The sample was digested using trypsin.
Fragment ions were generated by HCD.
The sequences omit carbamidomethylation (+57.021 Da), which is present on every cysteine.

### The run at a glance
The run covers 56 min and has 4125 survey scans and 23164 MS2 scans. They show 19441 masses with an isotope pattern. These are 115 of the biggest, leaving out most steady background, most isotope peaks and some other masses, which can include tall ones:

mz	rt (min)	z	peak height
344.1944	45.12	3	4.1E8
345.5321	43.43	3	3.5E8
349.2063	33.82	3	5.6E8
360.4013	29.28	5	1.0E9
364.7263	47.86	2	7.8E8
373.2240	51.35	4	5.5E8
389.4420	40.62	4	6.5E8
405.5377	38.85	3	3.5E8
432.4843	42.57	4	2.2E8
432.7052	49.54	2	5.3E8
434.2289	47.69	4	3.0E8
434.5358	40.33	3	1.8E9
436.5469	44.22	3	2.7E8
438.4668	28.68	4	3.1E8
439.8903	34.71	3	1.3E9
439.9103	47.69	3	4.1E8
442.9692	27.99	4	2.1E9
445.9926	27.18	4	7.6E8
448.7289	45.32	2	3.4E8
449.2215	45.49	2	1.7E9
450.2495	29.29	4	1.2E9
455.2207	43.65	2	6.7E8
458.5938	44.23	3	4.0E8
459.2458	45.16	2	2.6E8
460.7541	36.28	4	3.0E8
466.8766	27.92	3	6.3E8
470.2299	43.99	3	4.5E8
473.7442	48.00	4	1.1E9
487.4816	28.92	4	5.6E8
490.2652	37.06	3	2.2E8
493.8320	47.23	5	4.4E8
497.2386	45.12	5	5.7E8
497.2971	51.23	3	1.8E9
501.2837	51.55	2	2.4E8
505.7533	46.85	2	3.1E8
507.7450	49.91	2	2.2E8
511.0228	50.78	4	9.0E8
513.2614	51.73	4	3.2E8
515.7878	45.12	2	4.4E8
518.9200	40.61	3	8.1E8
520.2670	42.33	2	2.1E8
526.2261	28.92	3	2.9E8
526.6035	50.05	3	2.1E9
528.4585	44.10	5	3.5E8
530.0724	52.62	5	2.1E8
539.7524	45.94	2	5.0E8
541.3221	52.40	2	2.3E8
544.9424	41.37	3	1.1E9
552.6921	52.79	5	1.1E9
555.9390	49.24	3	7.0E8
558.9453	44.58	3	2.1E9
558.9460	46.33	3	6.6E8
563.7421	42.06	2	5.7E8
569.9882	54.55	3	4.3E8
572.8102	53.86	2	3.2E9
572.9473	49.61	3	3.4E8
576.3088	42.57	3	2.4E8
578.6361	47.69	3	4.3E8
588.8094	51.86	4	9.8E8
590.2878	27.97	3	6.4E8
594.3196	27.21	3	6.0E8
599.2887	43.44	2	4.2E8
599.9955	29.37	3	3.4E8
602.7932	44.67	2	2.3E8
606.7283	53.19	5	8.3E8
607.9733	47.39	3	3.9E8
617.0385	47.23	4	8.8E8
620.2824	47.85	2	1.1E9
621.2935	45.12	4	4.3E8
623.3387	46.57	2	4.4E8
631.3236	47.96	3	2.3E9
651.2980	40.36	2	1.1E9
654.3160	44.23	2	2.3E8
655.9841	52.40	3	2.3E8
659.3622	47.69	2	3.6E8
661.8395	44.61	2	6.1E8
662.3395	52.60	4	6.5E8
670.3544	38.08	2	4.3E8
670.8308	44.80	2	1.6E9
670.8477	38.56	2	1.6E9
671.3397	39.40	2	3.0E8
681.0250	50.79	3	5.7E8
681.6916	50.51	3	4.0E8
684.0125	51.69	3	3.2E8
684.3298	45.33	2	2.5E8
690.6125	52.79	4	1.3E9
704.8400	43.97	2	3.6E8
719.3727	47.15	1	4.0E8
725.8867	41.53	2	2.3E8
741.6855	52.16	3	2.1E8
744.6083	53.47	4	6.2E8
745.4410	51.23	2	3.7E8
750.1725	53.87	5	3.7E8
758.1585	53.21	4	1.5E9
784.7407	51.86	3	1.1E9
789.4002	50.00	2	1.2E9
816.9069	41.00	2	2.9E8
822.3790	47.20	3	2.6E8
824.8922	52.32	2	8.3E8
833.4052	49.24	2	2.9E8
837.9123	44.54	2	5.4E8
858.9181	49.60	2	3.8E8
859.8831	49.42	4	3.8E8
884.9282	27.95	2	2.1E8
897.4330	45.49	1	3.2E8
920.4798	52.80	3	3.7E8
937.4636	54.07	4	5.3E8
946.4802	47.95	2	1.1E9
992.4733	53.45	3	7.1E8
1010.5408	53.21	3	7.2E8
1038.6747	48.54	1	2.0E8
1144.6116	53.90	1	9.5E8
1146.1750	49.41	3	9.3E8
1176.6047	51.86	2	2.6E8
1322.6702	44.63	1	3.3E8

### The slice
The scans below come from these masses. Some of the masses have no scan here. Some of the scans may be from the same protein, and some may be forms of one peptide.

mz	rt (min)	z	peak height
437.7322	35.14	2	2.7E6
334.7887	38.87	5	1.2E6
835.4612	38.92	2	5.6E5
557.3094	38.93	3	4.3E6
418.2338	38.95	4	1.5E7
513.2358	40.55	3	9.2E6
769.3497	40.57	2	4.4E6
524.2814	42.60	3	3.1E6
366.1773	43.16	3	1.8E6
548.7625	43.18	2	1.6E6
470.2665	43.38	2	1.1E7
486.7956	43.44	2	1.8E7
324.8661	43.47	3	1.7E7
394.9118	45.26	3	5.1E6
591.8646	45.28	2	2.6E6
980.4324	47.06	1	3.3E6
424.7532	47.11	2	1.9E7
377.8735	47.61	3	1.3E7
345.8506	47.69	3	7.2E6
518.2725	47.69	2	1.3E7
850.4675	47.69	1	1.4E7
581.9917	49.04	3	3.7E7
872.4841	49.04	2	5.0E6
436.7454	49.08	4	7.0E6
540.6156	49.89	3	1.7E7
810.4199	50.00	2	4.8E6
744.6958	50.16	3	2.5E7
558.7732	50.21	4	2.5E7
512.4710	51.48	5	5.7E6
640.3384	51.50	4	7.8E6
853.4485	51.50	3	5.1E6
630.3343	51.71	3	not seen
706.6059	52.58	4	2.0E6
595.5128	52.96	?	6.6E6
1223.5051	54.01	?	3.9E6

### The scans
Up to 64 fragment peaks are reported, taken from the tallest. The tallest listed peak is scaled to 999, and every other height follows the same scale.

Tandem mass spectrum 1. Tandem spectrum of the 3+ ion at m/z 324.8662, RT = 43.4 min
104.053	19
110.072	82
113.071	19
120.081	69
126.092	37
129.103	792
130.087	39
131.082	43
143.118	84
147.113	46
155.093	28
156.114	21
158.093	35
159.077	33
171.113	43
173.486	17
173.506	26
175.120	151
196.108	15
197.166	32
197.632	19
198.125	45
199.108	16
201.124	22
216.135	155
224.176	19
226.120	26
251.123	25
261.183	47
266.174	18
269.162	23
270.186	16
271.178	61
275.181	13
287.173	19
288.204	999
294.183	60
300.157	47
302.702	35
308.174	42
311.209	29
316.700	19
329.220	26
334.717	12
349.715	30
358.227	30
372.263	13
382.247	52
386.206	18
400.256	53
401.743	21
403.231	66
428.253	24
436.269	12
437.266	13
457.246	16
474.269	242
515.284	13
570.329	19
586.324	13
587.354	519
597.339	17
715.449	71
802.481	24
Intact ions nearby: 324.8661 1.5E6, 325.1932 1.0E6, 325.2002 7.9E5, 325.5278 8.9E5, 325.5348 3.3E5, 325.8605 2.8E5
Peak labels:
y1 +R: 175.120
y2 +L: 288.204
y3 +D: 403.231
y4 +A: 474.269
y5 +L: 587.354
y5^2: 294.183
y6 +K: 715.449
y6^2: 358.227
y7 +S: 802.481
y7^2: 401.743
y8^2 +A: 437.266
b2 +VA: 171.113
y1-17: 158.093
y2-17: 271.178
y3-17: 386.206
y4-17: 457.246
y5-17: 570.329
y6-17^2: 349.715
y8-18^2: 428.253
a2: 143.118
AS-28 internal: 131.082
AS internal: 159.077
SK-18 internal: 198.125
SK internal: 216.135
ASK-18 internal: 269.162
ASK internal: 287.173
LAD internal: 300.157
SKL-18 internal: 311.209
SKL internal: 329.220
ASKL internal: 400.256
Ranking: {"VASKLADLR": "99%"}

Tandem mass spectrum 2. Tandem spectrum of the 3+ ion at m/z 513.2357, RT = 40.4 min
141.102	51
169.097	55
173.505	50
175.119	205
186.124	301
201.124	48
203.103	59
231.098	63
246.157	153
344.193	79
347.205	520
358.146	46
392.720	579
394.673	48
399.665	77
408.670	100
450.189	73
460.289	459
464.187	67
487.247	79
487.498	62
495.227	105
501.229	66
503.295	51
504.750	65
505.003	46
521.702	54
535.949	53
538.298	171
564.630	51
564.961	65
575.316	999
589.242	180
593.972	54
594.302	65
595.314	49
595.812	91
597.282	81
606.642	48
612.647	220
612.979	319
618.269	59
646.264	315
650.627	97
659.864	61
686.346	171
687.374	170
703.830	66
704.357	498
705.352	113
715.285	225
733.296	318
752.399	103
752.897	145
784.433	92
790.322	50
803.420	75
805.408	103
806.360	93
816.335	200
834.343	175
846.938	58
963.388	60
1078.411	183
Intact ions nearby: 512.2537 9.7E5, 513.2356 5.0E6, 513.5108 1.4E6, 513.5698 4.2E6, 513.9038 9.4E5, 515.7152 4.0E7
Peak labels:
y1 +R: 175.119
y2 +A: 246.157
y3 +T: 347.205
y4 +L: 460.289
y5 +D: 575.316
y6 +E: 704.357
y7 +T: 805.408
y13^2: 703.830
b5: 589.242
b6 +G: 646.264
b7 +S: 733.296
b8 +T: 834.343
b9 +E: 963.388
b10 +D: 1078.411
y6-18: 686.346
b7-18: 715.285
b7-18^2: 358.146
b8-18: 816.335
b8-18^2: 408.670
a6: 618.269
TE-28 internal: 203.103
TE internal: 231.098
Ranking: {"MERGN[Deamidated]GSTEDLTAR": "95%"}

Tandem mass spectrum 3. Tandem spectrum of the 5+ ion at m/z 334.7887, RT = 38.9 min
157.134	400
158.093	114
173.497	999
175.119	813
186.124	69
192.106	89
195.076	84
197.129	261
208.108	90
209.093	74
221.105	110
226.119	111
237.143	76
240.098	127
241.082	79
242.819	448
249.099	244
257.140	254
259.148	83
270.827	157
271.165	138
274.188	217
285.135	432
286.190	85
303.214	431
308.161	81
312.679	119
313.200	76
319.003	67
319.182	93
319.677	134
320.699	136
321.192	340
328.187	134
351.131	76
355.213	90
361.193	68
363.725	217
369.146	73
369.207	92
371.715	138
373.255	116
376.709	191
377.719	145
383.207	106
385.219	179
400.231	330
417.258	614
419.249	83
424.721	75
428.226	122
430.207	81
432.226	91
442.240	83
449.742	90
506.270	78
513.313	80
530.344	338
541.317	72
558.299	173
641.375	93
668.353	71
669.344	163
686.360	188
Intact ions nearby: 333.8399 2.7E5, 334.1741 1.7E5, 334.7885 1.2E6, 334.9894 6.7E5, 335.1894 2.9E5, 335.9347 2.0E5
Peak labels:
y1 +R: 175.119
y2 +K: 303.214
y3 +N: 417.258
y4 +L: 530.344
b2 +HF: 285.135
b4 +KK: 541.317
b4^2: 271.165
b5^2 +N: 328.187
b6^2 +V: 377.719
b7^2 +E: 442.240
y1-17: 158.093
y2-17: 286.190
y3-17: 400.231
y4-17: 513.313
y5-17: 641.375
y5-17^2: 321.192
y6-18^2: 385.219
y7-18^2: 449.742
b5-18^2: 319.182
b5-17^2: 319.677
b6-17^2: 369.207
a2: 257.140
Ranking: {"HFKKNVEEQLNKR": "99%"}

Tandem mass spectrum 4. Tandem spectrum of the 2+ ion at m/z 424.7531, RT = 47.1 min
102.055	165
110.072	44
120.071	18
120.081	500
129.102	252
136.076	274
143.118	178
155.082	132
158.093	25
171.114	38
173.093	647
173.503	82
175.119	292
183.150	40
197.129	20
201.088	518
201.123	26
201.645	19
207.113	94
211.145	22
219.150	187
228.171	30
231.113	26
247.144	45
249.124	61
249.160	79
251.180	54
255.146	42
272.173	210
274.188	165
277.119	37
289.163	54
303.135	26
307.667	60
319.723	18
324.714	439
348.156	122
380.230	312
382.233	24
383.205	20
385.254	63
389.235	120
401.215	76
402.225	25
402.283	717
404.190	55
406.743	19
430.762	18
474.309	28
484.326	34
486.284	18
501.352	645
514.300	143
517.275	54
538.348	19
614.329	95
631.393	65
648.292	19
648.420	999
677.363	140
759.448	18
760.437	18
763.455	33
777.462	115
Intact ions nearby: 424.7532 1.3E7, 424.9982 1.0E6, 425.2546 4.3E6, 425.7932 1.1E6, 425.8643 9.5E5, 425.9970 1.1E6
Peak labels:
y1 +R: 175.119
y2 +V: 274.188
y3 +K: 402.283
y4 +V: 501.352
y4^2: 251.180
y5 +F: 648.420
y5^2: 324.714
y6 +E: 777.462
y6^2: 389.235
b2 +AE: 201.088
b3 +F: 348.156
y1-17: 158.093
y3-17: 385.254
y4-17: 484.326
y5-17: 631.393
y6-18: 759.448
y6-17: 760.437
y6-18^2: 380.230
a2: 173.093
FV-28 internal: 219.150
VK internal: 228.171
FV internal: 247.144
EF-28 internal: 249.124
EF internal: 277.119
FVKV internal: 474.309
imm(E): 102.055
imm(F): 120.081
Ranking: {"AEFVKVR": "99%"}

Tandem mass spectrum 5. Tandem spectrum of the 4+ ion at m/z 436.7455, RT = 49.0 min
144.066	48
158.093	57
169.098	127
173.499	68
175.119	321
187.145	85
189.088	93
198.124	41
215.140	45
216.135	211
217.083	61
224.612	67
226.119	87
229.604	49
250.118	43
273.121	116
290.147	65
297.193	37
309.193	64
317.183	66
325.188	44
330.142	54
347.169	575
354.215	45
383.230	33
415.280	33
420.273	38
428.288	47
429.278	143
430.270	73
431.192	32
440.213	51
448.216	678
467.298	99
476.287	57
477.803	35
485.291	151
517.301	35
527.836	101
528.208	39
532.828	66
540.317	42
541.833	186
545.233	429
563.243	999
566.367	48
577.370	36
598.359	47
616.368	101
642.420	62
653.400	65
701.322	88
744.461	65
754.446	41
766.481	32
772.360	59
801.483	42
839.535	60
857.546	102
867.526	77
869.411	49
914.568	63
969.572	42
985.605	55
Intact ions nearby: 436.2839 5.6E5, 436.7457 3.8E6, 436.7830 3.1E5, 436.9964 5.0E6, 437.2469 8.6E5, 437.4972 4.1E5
Peak labels:
y1 +R: 175.119
y2 +D: 290.147
y3 +G: 347.169
y4 +T: 448.216
y4^2: 224.612
y5 +D: 563.243
b2 +SK: 216.135
b3 +T: 317.183
b4 +L: 430.270
b5 +S: 517.301
b6 +V: 616.368
b7 +K: 744.461
b8 +I: 857.546
b8^2: 429.278
b9^2 +P: 477.803
b11^2 +AG: 541.833
y1-17: 158.093
y2-17: 273.121
y3-17: 330.142
y4-17: 431.192
y5-18: 545.233
y7-18: 701.322
y8-18: 772.360
y9-18: 869.411
b2-18: 198.124
b6-18: 598.359
b8-18: 839.535
b8-18^2: 420.273
b11-18^2: 532.828
PA internal: 169.098
TL-28 internal: 187.145
DT-28 internal: 189.088
TL internal: 215.140
DT internal: 217.083
PAG internal: 226.119
PAGV internal: 325.188
LSVK internal: 428.288
PAGVD internal: 440.213
Ranking: {"SKTLSVKIPAGVDTGDR": "99%"}

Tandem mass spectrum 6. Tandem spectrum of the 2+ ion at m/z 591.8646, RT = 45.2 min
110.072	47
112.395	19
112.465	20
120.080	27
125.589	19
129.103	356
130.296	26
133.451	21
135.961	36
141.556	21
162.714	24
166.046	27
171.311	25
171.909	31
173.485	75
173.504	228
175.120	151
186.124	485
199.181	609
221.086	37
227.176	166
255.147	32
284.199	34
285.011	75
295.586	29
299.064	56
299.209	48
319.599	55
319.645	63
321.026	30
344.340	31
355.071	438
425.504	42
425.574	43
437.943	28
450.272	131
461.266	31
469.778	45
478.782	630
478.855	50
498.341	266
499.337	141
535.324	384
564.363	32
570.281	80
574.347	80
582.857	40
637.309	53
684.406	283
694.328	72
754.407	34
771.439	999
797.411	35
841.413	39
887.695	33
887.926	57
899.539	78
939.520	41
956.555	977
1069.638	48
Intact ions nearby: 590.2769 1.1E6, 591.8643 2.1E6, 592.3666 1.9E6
Peak labels:
y1 +R: 175.120
y4 +PLI: 498.341
y6 +GE: 684.406
y7 +S: 771.439
y8 +K: 899.539
y8^2: 450.272
y9 +G: 956.555
y9^2: 478.782
y10 +I: 1069.638
y10^2: 535.324
b2 +II: 227.176
b3 +G: 284.199
y7-17: 754.407
y9-18^2: 469.778
a2: 199.181
precursor-18^2: 582.857
GK internal: 186.124
IGK internal: 299.209
Ranking: {"IIGKSGEPLIR": "99%"}

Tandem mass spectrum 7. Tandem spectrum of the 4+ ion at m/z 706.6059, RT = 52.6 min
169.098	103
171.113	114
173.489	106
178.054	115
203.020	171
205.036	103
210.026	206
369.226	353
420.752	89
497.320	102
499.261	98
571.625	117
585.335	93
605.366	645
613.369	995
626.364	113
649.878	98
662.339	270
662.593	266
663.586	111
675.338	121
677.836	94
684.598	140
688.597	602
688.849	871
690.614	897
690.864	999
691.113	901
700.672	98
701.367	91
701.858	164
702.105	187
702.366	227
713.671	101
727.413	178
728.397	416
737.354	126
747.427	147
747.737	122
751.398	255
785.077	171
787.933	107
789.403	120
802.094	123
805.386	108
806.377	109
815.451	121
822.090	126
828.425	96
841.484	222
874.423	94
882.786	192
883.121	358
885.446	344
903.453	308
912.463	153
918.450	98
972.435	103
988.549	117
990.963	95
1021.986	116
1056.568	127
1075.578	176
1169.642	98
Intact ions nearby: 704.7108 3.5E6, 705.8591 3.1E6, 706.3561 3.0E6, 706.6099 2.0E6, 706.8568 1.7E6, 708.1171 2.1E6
Peak labels:
y5: 613.369
y6 +D: 728.397
y7 +I: 841.484
y8 +F: 988.549
y9 +S: 1075.578
y15^2: 787.933
y21^3: 751.398
y22^3 +T: 785.077
y25^3 +GDE: 885.446
y26^4 +P: 688.597
b2 +AP: 169.098
b18^2: 874.423
b22^3: 737.354
precursor-18^4: 701.858
precursor-17^4: 702.105
y26^4 isotope: 688.849
Ranking: {"APGDETPEKADHGGISGKSFIDPEVLR with an M+1 precursor": "90%"}

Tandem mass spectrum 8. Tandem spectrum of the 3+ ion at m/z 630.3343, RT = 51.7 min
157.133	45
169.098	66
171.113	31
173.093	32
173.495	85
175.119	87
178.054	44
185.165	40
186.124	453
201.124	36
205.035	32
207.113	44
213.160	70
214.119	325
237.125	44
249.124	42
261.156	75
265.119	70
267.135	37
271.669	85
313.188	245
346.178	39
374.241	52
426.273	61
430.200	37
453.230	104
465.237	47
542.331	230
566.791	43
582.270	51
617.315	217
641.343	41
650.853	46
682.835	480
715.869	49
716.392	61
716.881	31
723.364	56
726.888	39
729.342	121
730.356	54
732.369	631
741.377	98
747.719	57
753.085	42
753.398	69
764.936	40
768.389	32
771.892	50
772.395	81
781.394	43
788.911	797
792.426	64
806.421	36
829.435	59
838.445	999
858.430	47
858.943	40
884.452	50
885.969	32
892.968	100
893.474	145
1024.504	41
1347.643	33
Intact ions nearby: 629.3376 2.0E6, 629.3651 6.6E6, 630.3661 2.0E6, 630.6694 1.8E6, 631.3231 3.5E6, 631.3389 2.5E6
Peak labels:
y1 +R: 175.119
y10^2: 566.791
y11^2 +T: 617.315
y12^2 +M: 682.835
y13^2 +V: 732.369
y14^2 +L: 788.911
y15^2 +V: 838.445
b2 +NV: 214.119
b3 +V: 313.188
b4 +L: 426.273
y6-17: 772.395
y12-17: 1347.643
y13-18^2: 723.364
y15-18^2: 829.435
a2: 186.124
VL-28 internal: 185.165
VL internal: 213.160
Ranking: {"NVVLVMTTNAGVRETER": "90%"}

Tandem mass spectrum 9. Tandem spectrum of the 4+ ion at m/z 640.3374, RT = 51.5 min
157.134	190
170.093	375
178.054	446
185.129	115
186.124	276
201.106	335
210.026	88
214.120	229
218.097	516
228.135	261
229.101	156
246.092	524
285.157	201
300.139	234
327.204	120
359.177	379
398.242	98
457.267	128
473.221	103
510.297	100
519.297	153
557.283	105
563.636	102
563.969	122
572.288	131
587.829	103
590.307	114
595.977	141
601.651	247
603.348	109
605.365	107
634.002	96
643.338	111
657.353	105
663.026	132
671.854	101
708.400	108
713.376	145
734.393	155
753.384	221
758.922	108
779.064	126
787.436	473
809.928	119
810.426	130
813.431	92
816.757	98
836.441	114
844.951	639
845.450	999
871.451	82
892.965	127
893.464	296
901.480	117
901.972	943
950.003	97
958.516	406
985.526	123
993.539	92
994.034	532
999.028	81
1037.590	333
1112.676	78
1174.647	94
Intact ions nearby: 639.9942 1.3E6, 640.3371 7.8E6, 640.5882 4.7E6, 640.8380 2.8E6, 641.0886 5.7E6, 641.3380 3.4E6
Peak labels:
y5: 557.283
y7 +GV: 713.376
y10 +PVK: 1037.590
y10^2: 519.297
y11 +H: 1174.647
y11^2: 587.829
y13^2 +LQ: 708.400
y14^2 +T: 758.922
y15^2 +G: 787.436
y16^2 +N[Deamidated]: 844.951
y16^3: 563.636
y17^2 +N: 901.972
y17^3: 601.651
y18^2 +L: 958.516
y19^2 +A: 994.034
y19^3: 663.026
b2 +NM: 246.092
b3 +I: 359.177
b4 +N: 473.221
b5 +V: 572.288
y10-18^2: 510.297
y16-17^2: 836.441
y17-18^2: 892.965
y17-17^2: 893.464
y18-17^2: 950.003
y19-17^2: 985.526
a2: 218.097
AL-28 internal: 157.134
AL internal: 185.129
KG internal: 186.124
NV internal: 214.120
IN internal: 228.135
NVA internal: 285.157
INV internal: 327.204
INVA internal: 398.242
y16^3 isotope: 563.969
y16^2 isotope: 845.450
Ranking: {"NMINVALNN[Deamidated]GTLQHPVKGVHTGSR": "98%"}

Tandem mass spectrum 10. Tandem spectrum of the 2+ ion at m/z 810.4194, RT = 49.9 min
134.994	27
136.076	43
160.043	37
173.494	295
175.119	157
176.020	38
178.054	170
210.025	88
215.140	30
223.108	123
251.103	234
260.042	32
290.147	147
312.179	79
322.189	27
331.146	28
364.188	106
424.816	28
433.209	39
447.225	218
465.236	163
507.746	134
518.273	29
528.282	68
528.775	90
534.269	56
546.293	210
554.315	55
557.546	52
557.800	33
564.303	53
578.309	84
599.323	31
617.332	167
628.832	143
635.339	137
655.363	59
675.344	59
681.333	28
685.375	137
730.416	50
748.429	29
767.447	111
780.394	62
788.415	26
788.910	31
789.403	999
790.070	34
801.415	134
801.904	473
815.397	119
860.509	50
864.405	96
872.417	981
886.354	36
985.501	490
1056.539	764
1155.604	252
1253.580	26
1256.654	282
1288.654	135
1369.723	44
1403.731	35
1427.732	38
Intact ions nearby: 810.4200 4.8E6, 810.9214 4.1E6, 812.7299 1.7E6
Peak labels:
y1 +R: 175.119
y2 +H: 312.179
y5 +GGK: 554.315
y6 +T: 655.363
y7 +C: 815.397
y8 +G: 872.417
y9 +I: 985.501
y10 +A: 1056.539
y10^2: 528.775
y11 +V: 1155.604
y11^2: 578.309
y12 +T: 1256.654
y12^2: 628.832
y13^2 +L: 685.375
b2 +SY: 251.103
b3 +L: 364.188
b4 +T: 465.236
b5 +V: 564.303
b6 +A: 635.339
b7 +I: 748.429
b4-18: 447.225
b5-18: 546.293
b6-18: 617.332
b7-18: 730.416
a2: 223.108
precursor-18^2: 801.415
precursor-17^2: 801.904
LT internal: 215.140
IGC internal: 331.146
imm(Y): 136.076
Ranking: {"SYLTVAIGCTGGKHR": "99%"}

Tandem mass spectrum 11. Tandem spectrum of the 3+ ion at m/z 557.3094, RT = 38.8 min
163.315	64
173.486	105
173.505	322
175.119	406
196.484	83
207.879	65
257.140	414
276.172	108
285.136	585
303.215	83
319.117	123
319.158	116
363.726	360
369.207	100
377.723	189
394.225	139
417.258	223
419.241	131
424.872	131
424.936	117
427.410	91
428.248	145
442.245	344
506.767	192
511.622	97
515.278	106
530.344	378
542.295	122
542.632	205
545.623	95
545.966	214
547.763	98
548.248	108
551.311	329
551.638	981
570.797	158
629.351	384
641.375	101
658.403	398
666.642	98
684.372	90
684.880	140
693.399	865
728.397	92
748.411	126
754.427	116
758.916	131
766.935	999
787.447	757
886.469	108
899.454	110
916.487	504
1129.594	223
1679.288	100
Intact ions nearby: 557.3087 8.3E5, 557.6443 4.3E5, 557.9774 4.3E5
The same neutral mass as scan 3, in a different charge state and at about the same time. Recurring here: scan 3's b2, b6^2, b7^2, y1, y2, y3 and y4.
Peak labels:
y1 +R: 175.119
y2 +K: 303.215
y3 +N: 417.258
y4 +L: 530.344
y5 +Q: 658.403
y6 +E: 787.447
y6^2: 394.225
y7 +E: 916.487
y9 +NV: 1129.594
y10^2 +K: 629.351
y11^2 +K: 693.399
y12^2 +F: 766.935
y12^3: 511.622
b2 +HF: 285.136
b6^2: 377.723
b7^2 +E: 442.245
b8^2 +E: 506.767
b9^2 +Q: 570.797
b12^2 +LNK: 748.411
y5-17: 641.375
y7-17: 899.454
y11-17^2: 684.880
b6-17^2: 369.207
a2: 257.140
precursor-18^3: 551.311
precursor-17^3: 551.638
FK internal: 276.172
Ranking: {"HFKKNVEEQLNKR": "99%"}

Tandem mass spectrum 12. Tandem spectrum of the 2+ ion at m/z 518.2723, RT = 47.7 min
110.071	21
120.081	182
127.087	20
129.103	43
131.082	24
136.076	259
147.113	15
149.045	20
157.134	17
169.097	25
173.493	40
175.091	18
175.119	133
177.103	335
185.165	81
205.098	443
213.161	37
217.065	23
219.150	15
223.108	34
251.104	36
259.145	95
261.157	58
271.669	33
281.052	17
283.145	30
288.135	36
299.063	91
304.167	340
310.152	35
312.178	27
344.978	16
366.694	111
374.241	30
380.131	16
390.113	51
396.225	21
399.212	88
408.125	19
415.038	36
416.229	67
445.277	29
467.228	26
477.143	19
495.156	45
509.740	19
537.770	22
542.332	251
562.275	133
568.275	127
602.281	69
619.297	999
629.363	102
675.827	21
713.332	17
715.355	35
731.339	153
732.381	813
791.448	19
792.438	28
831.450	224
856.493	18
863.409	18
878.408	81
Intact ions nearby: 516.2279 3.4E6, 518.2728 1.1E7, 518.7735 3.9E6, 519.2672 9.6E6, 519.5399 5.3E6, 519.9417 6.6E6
Peak labels:
y1 +R: 175.119
y2 +H: 312.178
y3 +S: 399.212
y4 +Y: 562.275
y5 +G: 619.297
y5^2: 310.152
y6 +L: 732.381
y6^2: 366.694
y7 +V: 831.450
y7^2: 416.229
b2 +GF: 205.098
b3 +V: 304.167
y6-17: 715.355
a2: 177.103
VL-28 internal: 185.165
VL internal: 213.161
YS-28 internal: 223.108
YS internal: 251.104
imm(H): 110.071
imm(F): 120.081
imm(Y): 136.076
Ranking: {"GFVLGYSHR": "99%"}

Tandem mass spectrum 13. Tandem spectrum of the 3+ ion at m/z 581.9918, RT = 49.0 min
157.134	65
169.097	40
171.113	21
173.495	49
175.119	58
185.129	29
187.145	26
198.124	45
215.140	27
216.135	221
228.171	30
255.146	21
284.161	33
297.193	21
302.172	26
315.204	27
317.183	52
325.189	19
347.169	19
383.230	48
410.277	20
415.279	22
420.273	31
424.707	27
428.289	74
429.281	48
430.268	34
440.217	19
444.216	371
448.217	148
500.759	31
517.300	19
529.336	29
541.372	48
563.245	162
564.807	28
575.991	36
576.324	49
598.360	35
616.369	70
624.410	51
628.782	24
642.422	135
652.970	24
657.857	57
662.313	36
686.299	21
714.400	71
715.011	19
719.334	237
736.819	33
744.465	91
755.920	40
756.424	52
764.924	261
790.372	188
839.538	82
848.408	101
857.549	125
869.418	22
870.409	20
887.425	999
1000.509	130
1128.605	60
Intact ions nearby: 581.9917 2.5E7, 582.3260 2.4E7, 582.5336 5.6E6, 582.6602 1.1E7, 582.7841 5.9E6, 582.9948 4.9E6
The same neutral mass as scan 5, at another charge and at about the same time. The peaks in common include scan 5's b6, b7, b8, b8^2, y1, y3, y4 and y5.
Peak labels:
y1 +R: 175.119
y3 +GD: 347.169
y4 +T: 448.217
y5 +D: 563.245
y6 +V: 662.313
y7 +G: 719.334
y8 +A: 790.372
y9 +P: 887.425
y9^2: 444.216
y10 +I: 1000.509
y10^2: 500.759
y11 +K: 1128.605
y11^2: 564.807
y13^2 +SV: 657.857
y14^2 +L: 714.400
y15^2 +T: 764.924
b2 +SK: 216.135
b3 +T: 317.183
b4 +L: 430.268
b5 +S: 517.300
b6 +V: 616.369
b7 +K: 744.465
b8 +I: 857.549
b8^2: 429.281
y9-18: 869.418
y15-18^2: 755.920
b2-18: 198.124
b6-18: 598.360
b8-18: 839.538
b8-18^2: 420.273
precursor-18^3: 575.991
precursor-17^3: 576.324
PA internal: 169.097
TL-28 internal: 187.145
TL internal: 215.140
VK internal: 228.171
TLS-18 internal: 284.161
SVK-18 internal: 297.193
TLS internal: 302.172
SVK internal: 315.204
PAGV internal: 325.189
KIPA internal: 410.277
LSVK internal: 428.289
PAGVD internal: 440.217
y15-18^2 isotope: 756.424
Ranking: {"SKTLSVKIPAGVDTGDR": "99%"}

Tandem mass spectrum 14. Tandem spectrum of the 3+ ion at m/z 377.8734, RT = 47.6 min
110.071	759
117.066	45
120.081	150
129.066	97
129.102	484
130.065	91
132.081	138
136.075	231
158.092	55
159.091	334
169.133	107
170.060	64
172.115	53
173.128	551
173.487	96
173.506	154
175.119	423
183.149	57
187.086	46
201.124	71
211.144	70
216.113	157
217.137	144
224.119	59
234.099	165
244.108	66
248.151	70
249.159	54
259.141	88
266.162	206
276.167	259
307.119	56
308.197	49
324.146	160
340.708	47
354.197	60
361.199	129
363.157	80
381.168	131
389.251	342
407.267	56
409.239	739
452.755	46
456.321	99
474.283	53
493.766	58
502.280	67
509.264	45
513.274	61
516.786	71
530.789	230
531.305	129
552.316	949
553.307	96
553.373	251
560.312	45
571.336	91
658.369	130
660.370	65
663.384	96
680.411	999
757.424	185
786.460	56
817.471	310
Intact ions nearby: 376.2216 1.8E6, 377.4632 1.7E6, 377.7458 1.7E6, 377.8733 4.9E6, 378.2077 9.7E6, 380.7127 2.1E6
Peak labels:
y1 +R: 175.119
y2 +T: 276.167
y3 +L: 389.251
y4 +Y: 552.316
y5 +K: 680.411
y5^2: 340.708
y6 +H: 817.471
y6^2: 409.239
y7^2 +W: 502.280
y8^2 +G: 530.789
y8^3: 354.197
b2 +AG: 129.066
y1-17: 158.092
y2-17: 259.141
y5-17: 663.384
y7-17^2: 493.766
GW-28 internal: 216.113
GW internal: 244.108
HK internal: 266.162
WH internal: 324.146
GWH internal: 381.168
GWHK internal: 509.264
imm(H): 110.071
imm(Y): 136.075
imm(W): 159.091
Ranking: {"AGWHKYLTR": "99%"}

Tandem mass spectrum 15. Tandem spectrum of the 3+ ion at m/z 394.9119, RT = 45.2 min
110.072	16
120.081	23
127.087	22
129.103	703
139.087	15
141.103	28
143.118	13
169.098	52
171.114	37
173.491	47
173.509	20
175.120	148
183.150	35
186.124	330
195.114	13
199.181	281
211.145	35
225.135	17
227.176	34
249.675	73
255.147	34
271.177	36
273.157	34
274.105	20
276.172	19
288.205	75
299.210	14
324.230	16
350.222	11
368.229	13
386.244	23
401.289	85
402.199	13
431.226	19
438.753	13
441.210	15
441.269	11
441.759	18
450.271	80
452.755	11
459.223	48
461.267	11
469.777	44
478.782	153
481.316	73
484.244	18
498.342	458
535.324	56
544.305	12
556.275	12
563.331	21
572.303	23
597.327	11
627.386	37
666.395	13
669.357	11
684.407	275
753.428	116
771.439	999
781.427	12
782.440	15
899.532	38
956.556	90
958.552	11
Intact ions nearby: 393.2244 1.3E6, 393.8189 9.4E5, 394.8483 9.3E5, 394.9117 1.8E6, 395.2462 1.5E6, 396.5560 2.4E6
The same neutral mass as scan 6, at another charge and at about the same time. Recurring here: scan 6's y4, y6, y7, y8, y8^2, y9, y9^2 and y10^2.
Peak labels:
y1 +R: 175.120
y2 +I: 288.205
y3 +L: 401.289
y4 +P: 498.342
y4^2: 249.675
y5 +E: 627.386
y6 +G: 684.407
y7 +S: 771.439
y8 +K: 899.532
y8^2: 450.271
y9 +G: 956.556
y9^2: 478.782
y10^2 +I: 535.324
b2 +II: 227.176
b8: 782.440
y2-17: 271.177
y6-18: 666.395
y7-18: 753.428
y8-18^2: 441.269
y8-17^2: 441.759
y9-18^2: 469.777
b5-18: 481.316
a2: 199.181
IG-28 internal: 143.118
IG internal: 171.114
PL-28 internal: 183.150
GK internal: 186.124
PL internal: 211.145
GKS-18 internal: 255.147
GKS internal: 273.157
SGE internal: 274.105
IGK internal: 299.210
PLI internal: 324.230
IGKS internal: 386.244
KSGE internal: 402.199
Ranking: {"IIGKSGEPLIR": "99%"}

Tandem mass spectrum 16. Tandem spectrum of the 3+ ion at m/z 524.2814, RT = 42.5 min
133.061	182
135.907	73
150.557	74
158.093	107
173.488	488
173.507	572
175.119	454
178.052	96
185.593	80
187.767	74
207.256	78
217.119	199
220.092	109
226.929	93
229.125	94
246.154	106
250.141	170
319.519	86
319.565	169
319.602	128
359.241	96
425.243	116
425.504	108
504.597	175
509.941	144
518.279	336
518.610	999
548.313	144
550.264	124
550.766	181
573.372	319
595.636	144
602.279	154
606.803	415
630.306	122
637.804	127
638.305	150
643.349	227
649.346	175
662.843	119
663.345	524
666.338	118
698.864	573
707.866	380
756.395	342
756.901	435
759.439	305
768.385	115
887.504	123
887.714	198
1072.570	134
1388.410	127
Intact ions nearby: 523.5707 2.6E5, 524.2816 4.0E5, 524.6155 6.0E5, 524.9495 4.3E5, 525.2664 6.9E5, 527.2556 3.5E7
Peak labels:
y1 +R: 175.119
y2 +A: 246.154
y3 +I: 359.241
y5 +TL: 573.372
y7 +GE: 759.439
y10 +PSE: 1072.570
y12^2 +GR: 643.349
y13^2 +E: 707.866
b4^2: 250.141
b10^2: 550.264
b11^2 +L: 606.803
b12^2 +I: 663.345
b13^2 +A: 698.864
y1-17: 158.093
b6-17: 666.338
precursor-18^3: 518.279
precursor-17^3: 518.610
Ranking: {"REGRPSEGETLIAR": "99%"}

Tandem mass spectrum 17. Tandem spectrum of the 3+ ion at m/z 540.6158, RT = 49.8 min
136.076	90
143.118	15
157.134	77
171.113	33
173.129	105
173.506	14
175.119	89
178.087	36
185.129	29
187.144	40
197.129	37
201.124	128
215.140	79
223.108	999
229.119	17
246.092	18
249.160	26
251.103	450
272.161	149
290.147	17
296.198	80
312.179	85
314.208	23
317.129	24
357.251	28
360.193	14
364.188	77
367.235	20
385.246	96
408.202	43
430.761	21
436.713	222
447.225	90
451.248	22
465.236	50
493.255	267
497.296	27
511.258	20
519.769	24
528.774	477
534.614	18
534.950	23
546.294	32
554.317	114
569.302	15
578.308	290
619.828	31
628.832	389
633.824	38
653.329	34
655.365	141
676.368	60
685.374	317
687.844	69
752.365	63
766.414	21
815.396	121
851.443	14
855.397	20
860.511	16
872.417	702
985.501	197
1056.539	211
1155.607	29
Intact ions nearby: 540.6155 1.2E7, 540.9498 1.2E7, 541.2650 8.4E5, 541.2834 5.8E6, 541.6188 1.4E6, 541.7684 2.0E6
Same neutral mass as scan 10, in a different charge state and at about the same time. The peaks in common include scan 10's y8, y9, y10, y10^2, y11, y11^2, y12^2 and y13^2.
Peak labels:
y1 +R: 175.119
y2 +H: 312.179
y4 +GK: 497.296
y5 +G: 554.317
y6 +T: 655.365
y7 +C: 815.396
y7^2: 408.202
y8 +G: 872.417
y8^2: 436.713
y9 +I: 985.501
y9^2: 493.255
y10 +A: 1056.539
y10^2: 528.774
y11 +V: 1155.607
y11^2: 578.308
y12^2 +T: 628.832
y13^2 +L: 685.374
b2 +SY: 251.103
b3 +L: 364.188
b4 +T: 465.236
y8-17: 855.397
y10-18^2: 519.769
y11-18^2: 569.302
y12-18^2: 619.828
y13-18^2: 676.368
b4-18: 447.225
b5-18: 546.294
a2: 223.108
precursor-18^3: 534.614
VA-28 internal: 143.118
AI-28 internal: 157.134
VA internal: 171.113
TV-28 internal: 173.129
AI internal: 185.129
LT-28 internal: 187.144
LT-18 internal: 197.129
TV internal: 201.124
LT internal: 215.140
TVA internal: 272.161
LTV-18 internal: 296.198
LTV internal: 314.208
LTVA internal: 385.246
imm(Y): 136.076
precursor-18^3 isotope: 534.950
Ranking: {"SYLTVAIGCTGGKHR": "99%"}

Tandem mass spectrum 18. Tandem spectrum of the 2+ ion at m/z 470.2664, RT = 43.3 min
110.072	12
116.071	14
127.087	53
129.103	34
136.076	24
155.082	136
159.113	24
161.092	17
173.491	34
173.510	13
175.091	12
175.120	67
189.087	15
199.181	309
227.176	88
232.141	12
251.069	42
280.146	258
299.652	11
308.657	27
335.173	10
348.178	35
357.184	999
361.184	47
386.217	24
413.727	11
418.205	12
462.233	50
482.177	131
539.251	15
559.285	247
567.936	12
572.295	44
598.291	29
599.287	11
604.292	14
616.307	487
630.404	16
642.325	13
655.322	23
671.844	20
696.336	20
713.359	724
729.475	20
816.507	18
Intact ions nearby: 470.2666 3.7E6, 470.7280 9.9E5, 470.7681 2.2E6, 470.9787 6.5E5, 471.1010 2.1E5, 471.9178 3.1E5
Peak labels:
y1 +R: 175.120
y3 +GE: 361.184
y4 +T: 462.233
y5 +P: 559.285
y5^2: 280.146
y6 +G: 616.307
y6^2: 308.657
y7 +P: 713.359
y7^2: 357.184
y8^2 +L: 413.727
b2 +LL: 227.176
y6-18: 598.291
y6-18^2: 299.652
y7-17: 696.336
y7-18^2: 348.178
a2: 199.181
PG-28 internal: 127.087
PG internal: 155.082
PGPTGE internal: 539.251
Ranking: {"LLPGPTGER": "98%"}

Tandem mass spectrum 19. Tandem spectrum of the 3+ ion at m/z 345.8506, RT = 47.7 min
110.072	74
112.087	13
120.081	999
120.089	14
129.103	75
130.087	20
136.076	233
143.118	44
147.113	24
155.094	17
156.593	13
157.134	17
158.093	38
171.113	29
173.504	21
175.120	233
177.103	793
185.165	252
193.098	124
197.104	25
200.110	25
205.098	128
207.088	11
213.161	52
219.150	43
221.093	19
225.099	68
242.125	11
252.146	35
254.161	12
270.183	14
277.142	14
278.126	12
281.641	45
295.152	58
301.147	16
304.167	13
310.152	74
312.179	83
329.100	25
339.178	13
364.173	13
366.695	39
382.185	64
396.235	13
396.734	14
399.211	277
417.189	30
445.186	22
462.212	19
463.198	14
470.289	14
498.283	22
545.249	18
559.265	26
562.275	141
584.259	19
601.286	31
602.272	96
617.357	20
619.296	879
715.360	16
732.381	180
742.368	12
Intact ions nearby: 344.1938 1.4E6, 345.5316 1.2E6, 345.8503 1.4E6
The same neutral mass as scan 12, at another charge and at about the same time. Recurring here: that scan's y1, y2, y3, y4, y5, y5^2, y6 and y6^2.
Peak labels:
y1 +R: 175.120
y2 +H: 312.179
y2^2: 156.593
y3 +S: 399.211
y3^2: 200.110
y4 +Y: 562.275
y4^2: 281.641
y5 +G: 619.296
y5^2: 310.152
y6 +L: 732.381
y6^2: 366.695
b2 +GF: 205.098
b3 +V: 304.167
y1-17: 158.093
y2-17: 295.152
y3-17: 382.185
y4-17: 545.249
y5-18: 601.286
y5-17: 602.272
y5-18^2: 301.147
y6-17: 715.360
a2: 177.103
LG-28 internal: 143.118
LG internal: 171.113
VL-28 internal: 185.165
GY-28 internal: 193.098
SH-28 internal: 197.104
SH-18 internal: 207.088
VL internal: 213.161
GY internal: 221.093
SH internal: 225.099
VLG internal: 270.183
GYSH internal: 445.186
imm(H): 110.072
imm(R-17): 112.087
imm(F): 120.081
imm(Y): 136.076
Ranking: {"GFVLGYSHR": "99%"}

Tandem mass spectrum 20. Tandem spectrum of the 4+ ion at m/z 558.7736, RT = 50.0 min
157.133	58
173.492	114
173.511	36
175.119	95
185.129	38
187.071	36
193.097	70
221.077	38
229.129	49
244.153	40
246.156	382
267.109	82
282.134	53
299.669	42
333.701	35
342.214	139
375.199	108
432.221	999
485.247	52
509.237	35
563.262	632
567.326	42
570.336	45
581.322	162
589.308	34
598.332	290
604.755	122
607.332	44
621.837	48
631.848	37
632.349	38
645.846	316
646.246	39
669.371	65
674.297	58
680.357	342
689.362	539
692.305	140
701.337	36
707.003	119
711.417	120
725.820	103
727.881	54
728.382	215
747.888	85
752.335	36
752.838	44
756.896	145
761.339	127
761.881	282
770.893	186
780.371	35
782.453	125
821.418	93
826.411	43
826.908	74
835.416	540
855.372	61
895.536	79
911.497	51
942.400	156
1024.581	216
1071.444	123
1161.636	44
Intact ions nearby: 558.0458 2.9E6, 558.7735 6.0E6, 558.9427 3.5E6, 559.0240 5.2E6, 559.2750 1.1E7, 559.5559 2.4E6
Peak labels:
y1 +R: 175.119
y2 +A: 246.156
y3 +E: 375.199
y4 +G: 432.221
y5 +M: 563.262
y5^2: 282.134
y6 +E: 692.305
y7 +Y: 855.372
y8 +S: 942.400
y9 +E: 1071.444
y10^2 +H: 604.755
y12^2 +LE: 725.820
y13^2 +A: 761.339
y18^3: 707.003
b2 +LA: 185.129
b5 +REQ: 598.332
b5^2: 299.669
b6 +L: 711.417
b7 +A: 782.453
b8 +L: 895.536
b9 +E: 1024.581
b10 +H: 1161.636
b10^2: 581.322
b11^2 +E: 645.846
b12^2 +S: 689.362
b13^2 +Y: 770.893
b14^2 +E: 835.416
y2-17: 229.129
y6-18: 674.297
y13-18^2: 752.335
b12-18^2: 680.357
b13-18^2: 761.881
b14-18^2: 826.411
b14-17^2: 826.908
a2: 157.133
a5: 570.336
GE internal: 187.071
EH internal: 267.109
AREQ internal: 485.247
LEHE internal: 509.237
y13-18^2 isotope: 752.838
Ranking: {"LAREQLALEHESYEMGEAR": "99%"}

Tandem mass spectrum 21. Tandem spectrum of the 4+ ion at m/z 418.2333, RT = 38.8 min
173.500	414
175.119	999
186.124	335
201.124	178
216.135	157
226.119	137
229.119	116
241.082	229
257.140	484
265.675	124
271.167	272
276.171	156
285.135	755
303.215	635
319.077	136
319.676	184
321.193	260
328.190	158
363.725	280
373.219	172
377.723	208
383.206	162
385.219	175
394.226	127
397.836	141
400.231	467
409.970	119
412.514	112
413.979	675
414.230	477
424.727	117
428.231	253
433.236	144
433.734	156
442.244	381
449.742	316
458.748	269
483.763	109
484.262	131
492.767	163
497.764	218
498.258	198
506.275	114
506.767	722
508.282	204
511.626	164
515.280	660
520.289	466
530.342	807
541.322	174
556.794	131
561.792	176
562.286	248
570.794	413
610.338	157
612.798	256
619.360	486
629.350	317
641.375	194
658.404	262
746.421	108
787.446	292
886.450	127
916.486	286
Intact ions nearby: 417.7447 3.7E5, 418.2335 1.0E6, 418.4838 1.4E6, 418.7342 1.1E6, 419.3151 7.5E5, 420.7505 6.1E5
The same neutral mass as scan 11, in a different charge state and at about the same time. The peaks in common include scan 11's y2, y4, y5, y6, y6^2, y7, y10^2 and y12^3.
Peak labels:
y1 +R: 175.119
y2 +K: 303.215
y4 +LN: 530.342
y4^2: 265.675
y5 +Q: 658.404
y6 +E: 787.446
y6^2: 394.226
y7 +E: 916.486
y7^2: 458.748
y8^2 +V: 508.282
y10^2 +KN: 629.350
y12^3 +FK: 511.626
b2 +HF: 285.135
b4 +KK: 541.322
b4^2: 271.167
b5^2 +N: 328.190
b6^2 +V: 377.723
b7^2 +E: 442.244
b8^2 +E: 506.767
b9^2 +Q: 570.794
y3-17: 400.231
y5-17: 641.375
y5-17^2: 321.193
y6-18^2: 385.219
y7-18^2: 449.742
y9-17^2: 556.794
b5-17^2: 319.676
b7-18^2: 433.236
b7-17^2: 433.734
b8-18^2: 497.764
b8-17^2: 498.258
b9-18^2: 561.792
b9-17^2: 562.286
a2: 257.140
precursor-17^4: 413.979
VE-28 internal: 201.124
VE internal: 229.119
FK internal: 276.171
precursor-17^4 isotope: 414.230
Ranking: {"HFKKNVEEQLNKR": "99%"}

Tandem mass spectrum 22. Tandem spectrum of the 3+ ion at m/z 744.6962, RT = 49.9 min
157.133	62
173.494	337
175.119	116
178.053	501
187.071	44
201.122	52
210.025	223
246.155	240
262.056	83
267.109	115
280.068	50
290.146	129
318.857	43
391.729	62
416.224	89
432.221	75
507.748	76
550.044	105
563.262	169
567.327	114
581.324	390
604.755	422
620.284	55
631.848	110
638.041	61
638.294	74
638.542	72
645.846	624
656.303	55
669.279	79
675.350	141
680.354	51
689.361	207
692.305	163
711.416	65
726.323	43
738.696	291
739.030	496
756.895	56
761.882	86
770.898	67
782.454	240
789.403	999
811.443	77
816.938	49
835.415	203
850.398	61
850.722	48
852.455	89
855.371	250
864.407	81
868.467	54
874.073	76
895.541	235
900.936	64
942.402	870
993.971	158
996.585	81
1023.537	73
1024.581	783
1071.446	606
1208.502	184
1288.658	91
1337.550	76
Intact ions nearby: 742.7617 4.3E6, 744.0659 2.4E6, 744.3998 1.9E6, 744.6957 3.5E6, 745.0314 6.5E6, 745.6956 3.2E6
The same neutral mass as scan 20, in a different charge state and at about the same time. Shared peaks include that scan's y2, y4, y5, y6, y7, y8, y9 and y10^2.
Peak labels:
y1 +R: 175.119
y2 +A: 246.155
y4 +GE: 432.221
y5 +M: 563.262
y6 +E: 692.305
y7 +Y: 855.371
y8 +S: 942.402
y9 +E: 1071.446
y10 +H: 1208.502
y10^2: 604.755
y11 +E: 1337.550
y11^2: 669.279
b6: 711.416
b7 +A: 782.454
b7^2: 391.729
b8 +L: 895.541
b9 +E: 1024.581
b10^2 +H: 581.324
b11^2 +E: 645.846
b12^2 +S: 689.361
b13^2 +Y: 770.898
b14^2 +E: 835.415
b15^2 +M: 900.936
b17^2 +GE: 993.971
b12-18^2: 680.354
b13-18^2: 761.882
a2: 157.133
a9: 996.585
precursor-18^3: 738.696
GE internal: 187.071
EH internal: 267.109
precursor-18^3 isotope: 739.030
Ranking: {"LAREQLALEHESYEMGEAR": "99%"}

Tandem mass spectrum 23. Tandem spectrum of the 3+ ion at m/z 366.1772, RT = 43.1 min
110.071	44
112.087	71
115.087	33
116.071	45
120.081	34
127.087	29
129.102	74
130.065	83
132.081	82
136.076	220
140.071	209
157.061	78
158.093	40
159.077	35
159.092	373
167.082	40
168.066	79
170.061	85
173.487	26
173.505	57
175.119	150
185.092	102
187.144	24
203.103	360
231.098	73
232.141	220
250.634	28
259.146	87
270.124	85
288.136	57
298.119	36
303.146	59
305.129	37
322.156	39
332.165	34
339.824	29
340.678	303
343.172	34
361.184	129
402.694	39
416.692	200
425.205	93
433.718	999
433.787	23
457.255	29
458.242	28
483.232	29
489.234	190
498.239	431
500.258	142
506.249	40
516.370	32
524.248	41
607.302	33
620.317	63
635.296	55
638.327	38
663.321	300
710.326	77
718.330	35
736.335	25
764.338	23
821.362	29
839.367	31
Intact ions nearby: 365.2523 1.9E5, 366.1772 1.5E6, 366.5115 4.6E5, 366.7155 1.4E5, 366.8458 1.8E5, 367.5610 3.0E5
Peak labels:
y1 +R: 175.119
y2 +G: 232.141
y3 +E: 361.184
y4^2 +R: 259.146
y5^2 +Y: 340.678
y6^2 +W: 433.718
y7^2 +E: 498.239
b2 +TE: 231.098
y1-17: 158.093
y3-18: 343.172
y4-17: 500.258
y4-17^2: 250.634
y5-17: 663.321
y5-17^2: 332.165
y6-17^2: 425.205
y7-18^2: 489.234
b5-18: 718.330
a2: 203.103
WYR internal: 506.249
EWYR internal: 635.296
imm(R-17): 112.087
imm(Y): 136.076
imm(W): 159.092
Ranking: {"TEWYREGR": "99%"}

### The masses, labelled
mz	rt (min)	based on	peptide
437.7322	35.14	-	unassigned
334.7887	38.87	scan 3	HFKKNVEEQLNKR
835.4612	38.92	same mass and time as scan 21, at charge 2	HFKKNVEEQLNKR
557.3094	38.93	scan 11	HFKKNVEEQLNKR
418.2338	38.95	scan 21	HFKKNVEEQLNKR
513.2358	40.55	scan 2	MERGN[Deamidated]GSTEDLTAR
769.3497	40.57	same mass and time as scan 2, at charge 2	MERGN[Deamidated]GSTEDLTAR
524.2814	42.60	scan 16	REGRPSEGETLIAR
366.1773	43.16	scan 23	TEWYREGR
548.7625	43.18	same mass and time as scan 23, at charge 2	TEWYREGR
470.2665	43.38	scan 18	LLPGPTGER
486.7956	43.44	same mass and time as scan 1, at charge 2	VASKLADLR
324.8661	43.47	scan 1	VASKLADLR
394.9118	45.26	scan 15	IIGKSGEPLIR
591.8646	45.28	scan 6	IIGKSGEPLIR
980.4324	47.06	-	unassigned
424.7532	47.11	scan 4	AEFVKVR
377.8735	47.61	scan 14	AGWHKYLTR
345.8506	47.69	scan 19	GFVLGYSHR
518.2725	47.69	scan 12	GFVLGYSHR
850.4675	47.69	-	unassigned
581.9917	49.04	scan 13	SKTLSVKIPAGVDTGDR
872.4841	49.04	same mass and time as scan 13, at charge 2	SKTLSVKIPAGVDTGDR
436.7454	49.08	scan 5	SKTLSVKIPAGVDTGDR
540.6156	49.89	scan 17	SYLTVAIGCTGGKHR
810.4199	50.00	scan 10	SYLTVAIGCTGGKHR
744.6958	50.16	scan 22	LAREQLALEHESYEMGEAR
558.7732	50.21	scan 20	LAREQLALEHESYEMGEAR
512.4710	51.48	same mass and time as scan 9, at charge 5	NMINVALNN[Deamidated]GTLQHPVKGVHTGSR
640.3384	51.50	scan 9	NMINVALNN[Deamidated]GTLQHPVKGVHTGSR
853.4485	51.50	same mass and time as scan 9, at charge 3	NMINVALNN[Deamidated]GTLQHPVKGVHTGSR
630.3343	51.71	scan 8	NVVLVMTTNAGVRETER
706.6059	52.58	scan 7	APGDETPEKADHGGISGKSFIDPEVLR with an M+1 precursor
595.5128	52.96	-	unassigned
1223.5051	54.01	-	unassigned